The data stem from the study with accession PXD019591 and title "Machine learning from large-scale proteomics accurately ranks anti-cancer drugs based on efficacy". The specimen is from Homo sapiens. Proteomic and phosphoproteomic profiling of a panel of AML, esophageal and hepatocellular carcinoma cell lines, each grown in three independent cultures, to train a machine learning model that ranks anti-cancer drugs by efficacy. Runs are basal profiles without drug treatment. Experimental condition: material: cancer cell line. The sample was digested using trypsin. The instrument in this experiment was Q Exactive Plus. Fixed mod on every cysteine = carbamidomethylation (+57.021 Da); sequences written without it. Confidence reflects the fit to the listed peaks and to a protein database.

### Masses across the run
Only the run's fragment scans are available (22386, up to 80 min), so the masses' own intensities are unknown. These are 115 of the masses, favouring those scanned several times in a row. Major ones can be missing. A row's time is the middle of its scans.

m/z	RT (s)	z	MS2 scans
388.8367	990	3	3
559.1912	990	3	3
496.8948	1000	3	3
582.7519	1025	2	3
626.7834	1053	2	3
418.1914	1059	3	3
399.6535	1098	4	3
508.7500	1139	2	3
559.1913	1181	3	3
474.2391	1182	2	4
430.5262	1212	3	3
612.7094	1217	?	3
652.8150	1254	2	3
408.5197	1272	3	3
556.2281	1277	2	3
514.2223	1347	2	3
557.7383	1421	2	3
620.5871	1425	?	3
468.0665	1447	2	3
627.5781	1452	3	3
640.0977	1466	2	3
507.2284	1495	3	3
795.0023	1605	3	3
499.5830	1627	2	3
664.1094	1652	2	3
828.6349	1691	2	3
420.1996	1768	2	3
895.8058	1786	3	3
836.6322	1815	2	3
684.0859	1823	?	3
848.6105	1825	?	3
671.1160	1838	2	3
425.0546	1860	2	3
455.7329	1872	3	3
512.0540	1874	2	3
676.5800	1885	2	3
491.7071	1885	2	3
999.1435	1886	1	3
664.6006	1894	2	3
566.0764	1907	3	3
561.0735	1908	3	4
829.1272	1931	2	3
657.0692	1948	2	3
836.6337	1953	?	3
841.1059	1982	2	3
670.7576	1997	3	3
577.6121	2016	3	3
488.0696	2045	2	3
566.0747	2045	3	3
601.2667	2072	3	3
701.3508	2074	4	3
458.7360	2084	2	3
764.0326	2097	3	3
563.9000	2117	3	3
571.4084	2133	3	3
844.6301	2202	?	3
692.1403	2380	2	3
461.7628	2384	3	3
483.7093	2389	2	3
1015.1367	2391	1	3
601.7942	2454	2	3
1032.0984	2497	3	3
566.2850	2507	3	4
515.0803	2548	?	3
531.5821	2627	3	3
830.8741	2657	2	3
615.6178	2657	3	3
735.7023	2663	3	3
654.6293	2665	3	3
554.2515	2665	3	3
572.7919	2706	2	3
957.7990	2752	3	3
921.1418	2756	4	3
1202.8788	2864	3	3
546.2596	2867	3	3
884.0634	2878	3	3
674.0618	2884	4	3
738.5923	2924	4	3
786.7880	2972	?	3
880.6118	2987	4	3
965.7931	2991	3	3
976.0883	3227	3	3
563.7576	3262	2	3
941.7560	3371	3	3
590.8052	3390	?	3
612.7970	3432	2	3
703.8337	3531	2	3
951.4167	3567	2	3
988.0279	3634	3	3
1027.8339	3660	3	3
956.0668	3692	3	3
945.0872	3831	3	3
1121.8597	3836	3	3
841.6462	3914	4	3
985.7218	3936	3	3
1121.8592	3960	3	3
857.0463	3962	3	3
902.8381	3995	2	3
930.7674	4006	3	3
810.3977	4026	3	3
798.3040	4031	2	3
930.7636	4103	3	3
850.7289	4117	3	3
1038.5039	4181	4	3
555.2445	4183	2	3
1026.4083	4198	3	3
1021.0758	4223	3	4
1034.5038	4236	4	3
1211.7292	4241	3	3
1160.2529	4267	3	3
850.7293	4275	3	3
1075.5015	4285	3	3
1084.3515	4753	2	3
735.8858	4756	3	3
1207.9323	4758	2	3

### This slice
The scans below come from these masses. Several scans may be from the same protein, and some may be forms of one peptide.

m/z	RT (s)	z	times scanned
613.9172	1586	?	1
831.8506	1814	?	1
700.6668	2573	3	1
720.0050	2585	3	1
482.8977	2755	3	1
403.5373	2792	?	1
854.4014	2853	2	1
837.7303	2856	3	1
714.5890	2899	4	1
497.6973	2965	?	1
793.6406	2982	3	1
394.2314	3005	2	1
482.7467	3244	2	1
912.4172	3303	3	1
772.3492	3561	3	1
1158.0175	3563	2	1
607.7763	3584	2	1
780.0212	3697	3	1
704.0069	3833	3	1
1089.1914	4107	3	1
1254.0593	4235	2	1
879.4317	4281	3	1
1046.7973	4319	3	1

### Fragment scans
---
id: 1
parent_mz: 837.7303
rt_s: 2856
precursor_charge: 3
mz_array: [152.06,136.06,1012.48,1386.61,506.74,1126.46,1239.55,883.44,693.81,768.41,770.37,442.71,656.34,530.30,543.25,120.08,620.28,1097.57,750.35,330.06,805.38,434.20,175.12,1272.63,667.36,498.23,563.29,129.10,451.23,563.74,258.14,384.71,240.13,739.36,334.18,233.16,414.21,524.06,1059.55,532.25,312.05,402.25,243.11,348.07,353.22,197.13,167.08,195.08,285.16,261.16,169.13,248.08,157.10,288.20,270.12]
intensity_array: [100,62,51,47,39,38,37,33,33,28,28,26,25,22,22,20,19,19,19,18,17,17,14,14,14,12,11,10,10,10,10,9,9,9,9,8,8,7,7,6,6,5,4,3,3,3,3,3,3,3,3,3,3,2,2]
Peaks accounted for:
1012.48 → b8
1386.61 → y10
506.74 → b8++
1126.46 → y8
1239.55 → y9
883.44 → y7
693.81 → y10++
768.41 → y6
770.37 → b6
442.71 → b7++
656.34 → b5
530.30 → y4
543.25 → b4
120.08 → immonium F
620.28 → y9++
750.35 → y11++
805.38 → y12-H2O++
434.20 → b7-NH3++
175.12 → y1
1272.63 → b10
667.36 → y5
498.23 → b8-NH3++
563.29 → b9++
563.74 → y8++
384.71 → y6++
334.18 → y5++
233.16 → internal LF-CO
414.21 → b3
402.25 → y3
243.11 → internal NQ
285.16 → b2
261.16 → internal LF
288.20 → y2
Best candidate: RQEELNNQLFLY(ph)DTHQNLR
Conf.: 99%

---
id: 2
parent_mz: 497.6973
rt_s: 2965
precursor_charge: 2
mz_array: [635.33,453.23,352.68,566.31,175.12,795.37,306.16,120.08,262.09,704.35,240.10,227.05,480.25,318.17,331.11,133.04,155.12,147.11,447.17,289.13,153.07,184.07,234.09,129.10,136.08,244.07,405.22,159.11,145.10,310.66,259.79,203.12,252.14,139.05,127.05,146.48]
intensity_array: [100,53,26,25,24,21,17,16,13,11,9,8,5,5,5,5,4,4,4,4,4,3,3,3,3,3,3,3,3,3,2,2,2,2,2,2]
Peaks accounted for:
635.33 → y5-H3PO4
453.23 → y3
566.31 → y4
175.12 → y1
795.37 → y6-H3PO4
306.16 → y2
120.08 → immonium F
262.09 → b2
318.17 → y5-H3PO4++
331.11 → b3-H3PO4
133.04 → immonium C(cam)
447.17 → y6++
289.13 → y2-NH3
234.09 → a2
244.07 → b2-H2O
Best candidate: TCS(ph)LFMR
Conf.: 99%

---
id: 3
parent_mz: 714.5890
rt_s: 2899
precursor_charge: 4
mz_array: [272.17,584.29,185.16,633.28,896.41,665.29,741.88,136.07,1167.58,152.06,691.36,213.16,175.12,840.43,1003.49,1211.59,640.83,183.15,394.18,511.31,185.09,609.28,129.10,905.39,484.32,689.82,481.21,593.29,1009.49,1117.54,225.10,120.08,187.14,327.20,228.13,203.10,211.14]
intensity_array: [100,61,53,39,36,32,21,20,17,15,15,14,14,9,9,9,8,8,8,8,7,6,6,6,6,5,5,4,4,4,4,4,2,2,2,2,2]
Peaks accounted for:
272.17 → y2
584.29 → y10-H3PO4++
185.16 → a2
633.28 → y10++
741.88 → y13-H3PO4++
1167.58 → y10-H3PO4
691.36 → y12-H3PO4++
213.16 → b2
175.12 → y1
840.43 → b8
1003.49 → b9
640.83 → y11-H3PO4++
183.15 → internal LP-CO
394.18 → internal NAAH
511.31 → y4-H3PO4
185.09 → internal TT-H2O
609.28 → y4
689.82 → y11++
1117.54 → b10
225.10 → internal HS
120.08 → immonium F
327.20 → b3
228.13 → internal IN
203.10 → internal TT
211.14 → internal LP
Best candidate: VINAAHSFYNGTTTLPISDEDRT(ph)PR
Conf.: 98%

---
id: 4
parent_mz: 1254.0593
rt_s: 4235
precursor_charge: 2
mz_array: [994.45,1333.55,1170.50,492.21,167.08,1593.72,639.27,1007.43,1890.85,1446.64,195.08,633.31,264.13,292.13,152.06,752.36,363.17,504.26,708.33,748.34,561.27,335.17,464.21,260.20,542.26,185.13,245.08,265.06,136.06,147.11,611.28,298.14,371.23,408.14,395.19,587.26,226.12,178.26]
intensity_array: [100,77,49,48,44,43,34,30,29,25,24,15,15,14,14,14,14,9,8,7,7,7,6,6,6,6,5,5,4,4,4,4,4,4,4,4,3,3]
Peaks accounted for:
994.45 → y16++
1333.55 → y10
1170.50 → y9
1593.72 → y12
1007.43 → y8
1890.85 → y15
1446.64 → y11
633.31 → y5
504.26 → y4
748.34 → y6
260.20 → y2
542.26 → internal PPAEF
185.13 → b2
245.08 → internal DE
265.06 → internal PS(ph)
147.11 → y1
371.23 → y3-H2O
395.19 → internal PPAE
Best candidate: ALAPS(ph)PPAEFIYYCVDEDELK
Conf.: 99%

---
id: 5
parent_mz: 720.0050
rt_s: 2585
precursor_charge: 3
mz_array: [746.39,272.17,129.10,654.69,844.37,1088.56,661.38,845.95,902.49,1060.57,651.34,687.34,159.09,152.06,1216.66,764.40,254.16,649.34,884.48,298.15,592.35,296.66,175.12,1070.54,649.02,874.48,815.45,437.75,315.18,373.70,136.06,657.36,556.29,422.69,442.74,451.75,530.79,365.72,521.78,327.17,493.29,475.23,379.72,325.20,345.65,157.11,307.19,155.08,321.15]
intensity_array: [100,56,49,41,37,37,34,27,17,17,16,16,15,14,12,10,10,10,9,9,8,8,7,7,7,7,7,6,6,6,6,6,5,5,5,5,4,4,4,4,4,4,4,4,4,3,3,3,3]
Peaks accounted for: none
Best candidate: no confident match

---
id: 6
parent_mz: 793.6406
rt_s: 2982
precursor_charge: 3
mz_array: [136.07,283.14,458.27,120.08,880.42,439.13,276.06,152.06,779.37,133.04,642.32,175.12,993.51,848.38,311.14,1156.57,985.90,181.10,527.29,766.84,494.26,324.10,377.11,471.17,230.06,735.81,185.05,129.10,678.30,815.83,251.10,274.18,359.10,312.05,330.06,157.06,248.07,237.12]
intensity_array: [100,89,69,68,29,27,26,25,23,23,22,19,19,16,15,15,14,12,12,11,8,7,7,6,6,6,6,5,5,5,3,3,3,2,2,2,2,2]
Peaks accounted for:
136.07 → immonium Y
283.14 → a2
458.27 → y4
120.08 → immonium F
880.42 → y8-H3PO4
439.13 → internal YCD
276.06 → internal CD
779.37 → y7-H3PO4
133.04 → immonium C(cam)
642.32 → y6-H3PO4
175.12 → y1
993.51 → y9-H3PO4
848.38 → y14-H3PO4++
311.14 → b2
1156.57 → y10-H3PO4
985.90 → y16-H3PO4++
527.29 → y5-H3PO4
766.84 → y13-H3PO4++
324.10 → internal YC
377.11 → internal CDT
471.17 → b3
735.81 → y12++
678.30 → y11++
815.83 → y13++
274.18 → y2
359.10 → internal CDT-H2O
248.07 → internal CD-CO
Best candidate: FYCDYCDTYLTHDS(ph)PSVR
Conf.: 99%

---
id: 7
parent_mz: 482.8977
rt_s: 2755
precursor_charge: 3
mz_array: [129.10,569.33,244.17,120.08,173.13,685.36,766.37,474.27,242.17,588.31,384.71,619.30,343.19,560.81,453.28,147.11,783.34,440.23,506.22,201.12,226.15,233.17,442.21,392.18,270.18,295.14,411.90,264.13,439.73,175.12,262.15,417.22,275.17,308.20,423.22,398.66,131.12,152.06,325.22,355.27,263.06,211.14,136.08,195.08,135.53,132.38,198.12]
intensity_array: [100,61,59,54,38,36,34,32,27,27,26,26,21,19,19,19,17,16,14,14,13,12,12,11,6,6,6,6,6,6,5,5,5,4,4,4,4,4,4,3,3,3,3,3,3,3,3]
Peaks accounted for:
129.10 → y1-H2O
244.17 → y2
120.08 → immonium F
685.36 → y6-H3PO4
474.27 → y4-H3PO4
242.17 → b4++
588.31 → y5-H3PO4
343.19 → y6-H3PO4++
147.11 → y1
783.34 → y6
226.15 → y2-H2O
233.17 → b4-H2O++
392.18 → y6++
355.27 → b3
Best candidate: IKLQT(ph)PNT(ph)FPK
Conf.: 99%

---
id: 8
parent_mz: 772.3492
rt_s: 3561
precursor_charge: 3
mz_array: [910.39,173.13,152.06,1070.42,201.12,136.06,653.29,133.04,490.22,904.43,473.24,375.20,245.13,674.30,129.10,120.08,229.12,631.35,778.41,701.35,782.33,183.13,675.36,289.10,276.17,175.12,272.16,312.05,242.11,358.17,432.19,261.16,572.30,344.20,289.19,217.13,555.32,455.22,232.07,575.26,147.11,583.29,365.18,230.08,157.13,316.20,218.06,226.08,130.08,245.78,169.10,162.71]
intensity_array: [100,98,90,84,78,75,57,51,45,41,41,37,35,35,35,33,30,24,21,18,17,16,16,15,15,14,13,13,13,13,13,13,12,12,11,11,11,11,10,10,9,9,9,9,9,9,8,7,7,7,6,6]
Peaks accounted for:
910.39 → y8
173.13 → a2
1070.42 → y9
201.12 → b2
653.29 → y5
133.04 → immonium C(cam)
490.22 → y4
473.24 → internal PFVE
375.20 → y3
245.13 → internal PF
129.10 → y1-H2O
120.08 → immonium F
229.12 → internal VE
701.35 → internal PFVEVE
782.33 → y6
289.10 → internal CGA
272.16 → b3
432.19 → b4
261.16 → y2
344.20 → internal PFV
217.13 → internal PF-CO
232.07 → internal AC
147.11 → y1
230.08 → internal DN
218.06 → internal CG
130.08 → y1-NH3
Best candidate: SIACPFVEVEICGAEYDNNK
Conf.: 99%

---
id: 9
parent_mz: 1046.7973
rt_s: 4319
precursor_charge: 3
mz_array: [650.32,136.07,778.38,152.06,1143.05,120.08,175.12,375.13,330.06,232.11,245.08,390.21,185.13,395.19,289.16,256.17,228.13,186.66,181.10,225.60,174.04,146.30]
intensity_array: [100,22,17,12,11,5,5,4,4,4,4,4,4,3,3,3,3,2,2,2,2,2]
Peaks accounted for:
650.32 → y5
778.38 → y6
120.08 → immonium F
175.12 → y1
375.13 → internal CVD
245.08 → internal DE
390.21 → y3
185.13 → b2
395.19 → internal PPAE
289.16 → y2
256.17 → b3
Best candidate: ALAPS(ph)PPAEFIYYCVDEDELQPYTNR
Conf.: 75%
Competing matches: ALAPSPPAEFIY(ph)YCVDEDELQPYTNR [10%]; ALAPSPPAEFIYY(ph)CVDEDELQPYTNR [5%]
The fragments leave the site open.

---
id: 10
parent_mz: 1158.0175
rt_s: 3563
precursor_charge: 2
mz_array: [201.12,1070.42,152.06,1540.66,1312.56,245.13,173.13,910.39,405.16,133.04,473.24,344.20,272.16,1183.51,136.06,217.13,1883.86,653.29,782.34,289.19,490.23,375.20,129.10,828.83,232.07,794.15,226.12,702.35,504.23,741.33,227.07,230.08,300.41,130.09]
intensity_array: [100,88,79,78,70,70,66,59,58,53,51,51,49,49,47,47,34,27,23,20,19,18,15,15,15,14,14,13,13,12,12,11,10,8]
Same neutral mass as scan 8, in a different charge state and at about the same time. Shared peaks include scan 8's b2, b3, y3, y4, y5, y6, y8 and y9.
Peaks accounted for:
201.12 → b2
1070.42 → y9
1540.66 → y13
1312.56 → y11
245.13 → internal PF
173.13 → a2
910.39 → y8
405.16 → internal CPF
133.04 → immonium C(cam)
473.24 → internal PFVE
344.20 → internal PFV
272.16 → b3
1183.51 → y10
217.13 → internal PF-CO
1883.86 → y16
653.29 → y5
782.34 → y6
490.23 → y4
375.20 → y3
129.10 → y1-H2O
232.07 → internal AC
504.23 → internal CPFV
230.08 → internal DN
130.09 → y1-NH3
Best candidate: SIACPFVEVEICGAEYDNNK
Conf.: 99%

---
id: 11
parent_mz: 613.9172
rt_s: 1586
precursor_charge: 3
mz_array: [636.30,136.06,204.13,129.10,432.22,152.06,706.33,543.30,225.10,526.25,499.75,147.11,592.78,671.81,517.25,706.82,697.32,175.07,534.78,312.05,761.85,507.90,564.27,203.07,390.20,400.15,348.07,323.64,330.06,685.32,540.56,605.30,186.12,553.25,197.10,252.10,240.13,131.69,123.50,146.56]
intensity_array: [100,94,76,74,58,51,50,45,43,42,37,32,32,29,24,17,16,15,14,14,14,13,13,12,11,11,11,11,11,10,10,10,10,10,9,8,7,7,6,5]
Peaks accounted for:
636.30 → y12++
204.13 → y2
129.10 → y1-H2O
706.33 → y14-H3PO4++
499.75 → y9++
147.11 → y1
592.78 → y11++
671.81 → y13++
175.07 → a2
564.27 → y10++
203.07 → b2
390.20 → y4
400.15 → b4-H3PO4
186.12 → y2-H2O
Best candidate: DSQS(ph)ASGEERPPEADGK
Conf.: 98%

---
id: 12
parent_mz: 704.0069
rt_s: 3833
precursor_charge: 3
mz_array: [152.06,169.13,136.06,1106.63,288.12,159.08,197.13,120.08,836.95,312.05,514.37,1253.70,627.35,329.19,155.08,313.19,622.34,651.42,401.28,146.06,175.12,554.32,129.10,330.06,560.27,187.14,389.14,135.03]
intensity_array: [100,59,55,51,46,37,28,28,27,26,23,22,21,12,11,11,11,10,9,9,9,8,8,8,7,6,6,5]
Peaks accounted for:
1106.63 → y10-H3PO4
288.12 → b3
159.08 → b2
120.08 → immonium F
514.37 → y4
1253.70 → y11-H3PO4
627.35 → y11-H3PO4++
651.42 → y5
401.28 → y3
175.12 → y1
560.27 → internal PVFTD
Best candidate: TGEMSGPVFTDS(ph)GIHIILR
Conf.: 75%
Competing matches: TGEMSGPVFT(ph)DSGIHIILR [15%]
The fragments leave the site open.

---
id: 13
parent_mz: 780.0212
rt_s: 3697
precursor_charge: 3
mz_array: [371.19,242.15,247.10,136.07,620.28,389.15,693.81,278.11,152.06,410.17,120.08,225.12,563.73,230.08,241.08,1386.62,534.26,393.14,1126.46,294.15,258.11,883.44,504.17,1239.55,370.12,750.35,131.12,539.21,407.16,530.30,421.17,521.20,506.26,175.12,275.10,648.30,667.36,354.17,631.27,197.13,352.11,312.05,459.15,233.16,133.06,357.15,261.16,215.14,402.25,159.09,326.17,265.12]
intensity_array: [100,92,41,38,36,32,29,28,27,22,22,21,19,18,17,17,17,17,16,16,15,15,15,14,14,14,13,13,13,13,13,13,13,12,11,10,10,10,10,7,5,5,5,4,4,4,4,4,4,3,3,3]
Compared with scan 1, the neutral mass is about 173.13 Da lighter. Recurring here: scan 1's y7, y8, y8++, y9, y9++, y10, y10++ and y11++. Moved by the same mass: that scan's b3 to 241.08 (b2 here), b4 to 370.12 (b3 here).
Peaks accounted for:
620.28 → y9++
693.81 → y10++
120.08 → immonium F
563.73 → y8++
241.08 → b2
1386.62 → y10
1126.46 → y8
883.44 → y7
1239.55 → y9
370.12 → b3
750.35 → y11++
530.30 → y4
175.12 → y1
667.36 → y5
352.11 → b3-H2O
357.15 → internal NNQ
402.25 → y3
Best candidate: (pyro)-QEELNNQLFLY(ph)DTHQNLR
Conf.: 99%

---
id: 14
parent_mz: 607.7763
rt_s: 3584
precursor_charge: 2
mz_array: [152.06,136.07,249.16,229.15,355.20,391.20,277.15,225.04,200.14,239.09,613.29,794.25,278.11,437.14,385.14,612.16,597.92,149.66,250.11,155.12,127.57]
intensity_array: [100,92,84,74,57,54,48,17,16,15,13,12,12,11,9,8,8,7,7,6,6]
Peaks accounted for:
136.07 → immonium Y
249.16 → a2
229.15 → y2
355.20 → y4-H3PO4
391.20 → b3
277.15 → b2
613.29 → y7-H3PO4
278.11 → internal YN
Best candidate: IYNISGNGS(ph)PL
Conf.: 70%
Competing matches: something unlisted [30%]

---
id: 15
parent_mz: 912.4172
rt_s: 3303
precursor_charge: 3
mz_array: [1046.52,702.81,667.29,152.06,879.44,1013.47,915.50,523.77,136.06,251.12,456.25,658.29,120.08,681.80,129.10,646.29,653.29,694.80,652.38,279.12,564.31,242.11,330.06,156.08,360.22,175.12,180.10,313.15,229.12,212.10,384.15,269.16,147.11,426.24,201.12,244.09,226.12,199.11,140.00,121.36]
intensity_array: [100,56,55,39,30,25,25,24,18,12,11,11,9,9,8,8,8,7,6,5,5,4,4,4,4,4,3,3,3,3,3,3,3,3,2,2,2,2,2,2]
Peaks accounted for: none
Best candidate: unidentified

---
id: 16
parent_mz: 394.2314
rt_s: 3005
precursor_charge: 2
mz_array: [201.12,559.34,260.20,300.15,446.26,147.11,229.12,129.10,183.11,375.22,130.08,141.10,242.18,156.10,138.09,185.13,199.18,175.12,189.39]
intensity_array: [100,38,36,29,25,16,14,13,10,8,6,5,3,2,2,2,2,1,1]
Peaks accounted for:
201.12 → a2
559.34 → y5
260.20 → y2
300.15 → internal IAD
446.26 → y4
147.11 → y1
229.12 → b2
129.10 → y1-H2O
375.22 → y3
130.08 → y1-NH3
242.18 → y2-H2O
185.13 → internal IA
Best candidate: DLIADLK
Conf.: 90%

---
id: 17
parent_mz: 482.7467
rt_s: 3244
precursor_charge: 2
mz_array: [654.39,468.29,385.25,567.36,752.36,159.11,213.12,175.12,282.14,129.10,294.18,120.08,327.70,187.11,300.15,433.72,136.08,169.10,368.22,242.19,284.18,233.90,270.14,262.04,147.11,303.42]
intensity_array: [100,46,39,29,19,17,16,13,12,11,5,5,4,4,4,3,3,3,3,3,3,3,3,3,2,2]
Peaks accounted for:
654.39 → y6-H3PO4
468.29 → y4-H3PO4
385.25 → y3
567.36 → y5-H3PO4
752.36 → y6
159.11 → internal VS-CO
213.12 → b2
175.12 → y1
282.14 → b3-H2O
327.70 → y6-H3PO4++
187.11 → internal VS
300.15 → b3
169.10 → internal VS-H2O
368.22 → y3-NH3
284.18 → y5-H3PO4++
Best candidate: (ac)-AVSVT(ph)PIR
Conf.: 99%

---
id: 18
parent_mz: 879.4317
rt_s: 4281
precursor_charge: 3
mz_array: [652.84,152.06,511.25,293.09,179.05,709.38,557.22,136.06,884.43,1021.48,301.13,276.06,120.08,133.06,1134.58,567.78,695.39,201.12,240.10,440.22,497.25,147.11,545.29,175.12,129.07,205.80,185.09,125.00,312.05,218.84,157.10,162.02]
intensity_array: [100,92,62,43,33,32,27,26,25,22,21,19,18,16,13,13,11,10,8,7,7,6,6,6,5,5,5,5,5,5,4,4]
Peaks accounted for:
652.84 → b11++
511.25 → b8++
293.09 → y2
179.05 → y1
709.38 → b12++
557.22 → internal PSQED
884.43 → b7
1021.48 → b8
301.13 → b2
276.06 → y2-NH3
1134.58 → b9
567.78 → b9++
185.09 → internal SP
157.10 → internal SP-CO
Best candidate: HYLDQLNHILGILGSPSQEDLNC
Conf.: 90%

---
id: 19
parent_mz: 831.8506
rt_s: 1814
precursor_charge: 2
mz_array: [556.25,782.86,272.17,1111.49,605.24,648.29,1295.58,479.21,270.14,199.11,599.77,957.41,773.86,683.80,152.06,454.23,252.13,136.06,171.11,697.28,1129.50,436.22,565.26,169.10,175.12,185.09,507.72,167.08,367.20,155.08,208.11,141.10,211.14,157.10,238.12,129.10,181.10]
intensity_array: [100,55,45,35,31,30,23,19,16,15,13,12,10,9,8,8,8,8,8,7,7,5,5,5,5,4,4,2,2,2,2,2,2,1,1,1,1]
Peaks accounted for:
556.25 → y12-H3PO4++
782.86 → p-H3PO4++
272.17 → y2
1111.49 → y12-H3PO4
605.24 → y12++
648.29 → y14-H3PO4++
1295.58 → y14-H3PO4
479.21 → y10-H3PO4++
270.14 → b3
199.11 → b2
599.77 → y13-H3PO4++
957.41 → y10-H3PO4
683.80 → y15-H3PO4++
454.23 → b5
252.13 → b3-H2O
171.11 → a2
697.28 → y14++
436.22 → b5-H2O
169.10 → internal PA
175.12 → y1
185.09 → internal PS
507.72 → y11-H3PO4++
167.08 → internal PS-H2O
367.20 → b4
155.08 → internal PG
141.10 → internal PA-CO
157.10 → internal PS-CO
181.10 → b2-H2O
Best candidate: TPAPSPGPGSCGSAS(ph)PR
Conf.: 90%
Competing matches: TPAPSPGPGSCGS(ph)ASPR [5%]
The fragments leave the site open.

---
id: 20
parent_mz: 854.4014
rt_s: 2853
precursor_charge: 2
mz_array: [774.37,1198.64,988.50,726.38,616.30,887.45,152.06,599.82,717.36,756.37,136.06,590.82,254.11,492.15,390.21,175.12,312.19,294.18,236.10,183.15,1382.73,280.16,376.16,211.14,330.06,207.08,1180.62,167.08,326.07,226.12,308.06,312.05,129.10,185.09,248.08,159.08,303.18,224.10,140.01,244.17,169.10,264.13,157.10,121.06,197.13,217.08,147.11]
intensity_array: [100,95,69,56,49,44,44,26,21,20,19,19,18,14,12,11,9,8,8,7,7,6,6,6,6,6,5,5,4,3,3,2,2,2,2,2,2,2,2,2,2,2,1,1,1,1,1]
Peaks accounted for:
774.37 → y7
1198.64 → y11
988.50 → y9
726.38 → y14-H3PO4++
616.30 → y5
887.45 → y8
599.82 → y11++
717.36 → y6
756.37 → y7-H2O
590.82 → y11-H2O++
492.15 → b5-H2O
390.21 → y3
175.12 → y1
312.19 → internal PLT
294.18 → internal PLT-H2O
183.15 → internal PL-CO
1382.73 → y13
211.14 → internal PL
1180.62 → y11-H2O
167.08 → internal PS-H2O
326.07 → b3
308.06 → b3-H2O
185.09 → internal PS
159.08 → b2
303.18 → y2
157.10 → internal PS-CO
217.08 → internal ES
Best candidate: ASS(ph)PSPLTIGTPESQR
Conf.: 99%

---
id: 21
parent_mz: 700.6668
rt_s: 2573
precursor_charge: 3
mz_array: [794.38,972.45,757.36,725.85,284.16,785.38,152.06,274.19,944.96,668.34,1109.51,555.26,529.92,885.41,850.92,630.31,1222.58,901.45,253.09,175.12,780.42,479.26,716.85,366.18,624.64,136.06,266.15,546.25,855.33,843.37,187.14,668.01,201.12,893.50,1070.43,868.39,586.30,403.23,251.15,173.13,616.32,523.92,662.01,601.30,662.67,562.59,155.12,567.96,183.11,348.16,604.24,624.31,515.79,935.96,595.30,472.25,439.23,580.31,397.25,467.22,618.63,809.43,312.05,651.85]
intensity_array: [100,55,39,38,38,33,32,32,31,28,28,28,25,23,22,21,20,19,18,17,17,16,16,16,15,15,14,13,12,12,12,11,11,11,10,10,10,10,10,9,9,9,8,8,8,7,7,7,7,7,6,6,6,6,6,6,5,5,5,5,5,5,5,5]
Peaks accounted for:
794.38 → y14-H3PO4++
972.45 → y9-H3PO4
757.36 → y7-H3PO4
725.85 → y13-H3PO4++
284.16 → b3-H2O
274.19 → y2
944.96 → y17-H3PO4++
668.34 → y12-H3PO4++
1109.51 → y10-H3PO4
555.26 → y10-H3PO4++
885.41 → y8-H3PO4
850.92 → y15-H3PO4++
1222.58 → y11-H3PO4
901.45 → y16-H3PO4++
253.09 → internal HD
175.12 → y1
780.42 → b7
479.26 → internal IHDI
366.18 → internal IHD
855.33 → y7
843.37 → y14++
668.01 → p-H3PO4+++
201.12 → b2
893.50 → b8
1070.43 → y9
586.30 → y5-H3PO4
403.23 → y3
251.15 → internal IH
173.13 → a2
183.11 → b2-H2O
604.24 → y10++
515.79 → b9++
472.25 → y4-H3PO4
439.23 → internal STIH
397.25 → b4-H2O
467.22 → internal TIHD
651.85 → b12++
Best candidate: ISTIHDILHSQGNNS(ph)EVR
Conf.: 99%

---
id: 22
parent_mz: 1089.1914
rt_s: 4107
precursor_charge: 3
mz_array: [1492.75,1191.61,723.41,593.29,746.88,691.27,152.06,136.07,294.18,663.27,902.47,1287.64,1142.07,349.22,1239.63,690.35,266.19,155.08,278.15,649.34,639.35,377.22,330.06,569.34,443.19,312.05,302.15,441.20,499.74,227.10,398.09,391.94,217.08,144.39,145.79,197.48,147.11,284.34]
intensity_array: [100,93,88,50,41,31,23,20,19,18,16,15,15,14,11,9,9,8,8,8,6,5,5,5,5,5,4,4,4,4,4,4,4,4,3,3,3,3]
Peaks accounted for:
1492.75 → y15
1191.61 → y12
723.41 → y7
593.29 → b6-H3PO4
746.88 → y15++
691.27 → b6
294.18 → internal PPV
663.27 → a6
1239.63 → y24++
690.35 → b7-H3PO4
155.08 → internal PG
649.34 → internal PPPPPY
639.35 → internal PPPYLA
569.34 → y5
302.15 → internal PGF
227.10 → internal PE
398.09 → b3
217.08 → b2
Best candidate: SET(ph)PPVPPPPPYLASYPGFPENGAPGPPISR
Conf.: 80%
Competing matches: S(ph)ETPPVPPPPPYLASYPGFPENGAPGPPISR [10%]
The fragments leave the site open.

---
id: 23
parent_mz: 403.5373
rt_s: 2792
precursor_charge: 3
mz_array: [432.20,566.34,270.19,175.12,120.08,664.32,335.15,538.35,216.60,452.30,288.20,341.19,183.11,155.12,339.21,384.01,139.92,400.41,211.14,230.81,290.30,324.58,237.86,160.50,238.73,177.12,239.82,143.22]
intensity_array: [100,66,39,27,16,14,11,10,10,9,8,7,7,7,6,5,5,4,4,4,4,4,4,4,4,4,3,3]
Peaks accounted for:
432.20 → y3
566.34 → b5-H3PO4
270.19 → b2
175.12 → y1
664.32 → b5
335.15 → y2
216.60 → y3++
452.30 → b4-H3PO4
339.21 → b3-H3PO4
211.14 → internal LP
Best candidate: RLS(ph)LNLPCR
Conf.: 99%

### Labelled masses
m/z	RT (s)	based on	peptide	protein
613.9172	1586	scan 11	DSQS(ph)ASGEERPPEADGK	PRRC2A
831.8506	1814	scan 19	TPAPSPGPGSCGSAS(ph)PR (site uncertain)	DBP
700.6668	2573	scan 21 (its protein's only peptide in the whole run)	ISTIHDILHSQGNNS(ph)EVR	POC5 (rests on one peptide)
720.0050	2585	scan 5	unknown	-
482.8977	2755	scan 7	IKLQT(ph)PNT(ph)FPK	NOLC1
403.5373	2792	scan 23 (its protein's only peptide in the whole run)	RLS(ph)LNLPCR	GAB3 (rests on one peptide)
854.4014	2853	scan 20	ASS(ph)PSPLTIGTPESQR	DCP1A
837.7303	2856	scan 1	RQEELNNQLFLY(ph)DTHQNLR	PLCG2
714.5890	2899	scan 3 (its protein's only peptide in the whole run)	VINAAHSFYNGTTTLPISDEDRT(ph)PR	GMPS (rests on one peptide)
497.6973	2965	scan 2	TCS(ph)LFMR	SRRT
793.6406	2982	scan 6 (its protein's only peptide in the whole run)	FYCDYCDTYLTHDS(ph)PSVR	SNRPC (rests on one peptide)
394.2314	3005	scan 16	DLIADLK	ANXA6
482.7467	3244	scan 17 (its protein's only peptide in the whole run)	(ac)-AVSVT(ph)PIR	MBNL1 (rests on one peptide)
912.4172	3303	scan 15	unknown	-
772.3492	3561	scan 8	SIACPFVEVEICGAEYDNNK	PLCG2
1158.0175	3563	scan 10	SIACPFVEVEICGAEYDNNK	PLCG2
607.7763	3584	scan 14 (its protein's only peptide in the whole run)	IYNISGNGS(ph)PL (uncertain)	CDCA8, if the peptide is right (rests on one peptide)
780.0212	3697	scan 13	(pyro)-QEELNNQLFLY(ph)DTHQNLR	PLCG2
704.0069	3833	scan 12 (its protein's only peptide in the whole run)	TGEMSGPVFTDS(ph)GIHIILR (site uncertain)	PIN1 (rests on one peptide)
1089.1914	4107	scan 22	SET(ph)PPVPPPPPYLASYPGFPENGAPGPPISR (site uncertain)	PRRC2A
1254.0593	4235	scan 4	ALAPS(ph)PPAEFIYYCVDEDELK	a variant or close relative of MBD1
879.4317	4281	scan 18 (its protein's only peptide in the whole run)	HYLDQLNHILGILGSPSQEDLNC	MAPK1 (or a close relative) (rests on one peptide)
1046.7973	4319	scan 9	ALAPS(ph)PPAEFIYYCVDEDELQPYTNR (site uncertain)	MBD1

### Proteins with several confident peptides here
- Scans 1, 8, 10 and 13: 3 peptides of 1-phosphatidylinositol 4,5-bisphosphate phosphodiesterase gamma-2 (PLCG2, P16885). These scans cover residues 1079-1098 and 1206-1224 of its 1265 residues.
- Scans 4 and 9: 2 peptides of Methyl-CpG-binding domain protein 1 (MBD1, Q9UIS9) or of its close relatives.
- Scans 11 and 22: 2 peptides of Protein PRRC2A (PRRC2A, P48634). These scans cover residues 360-376 and 823-853 of its 2157 residues.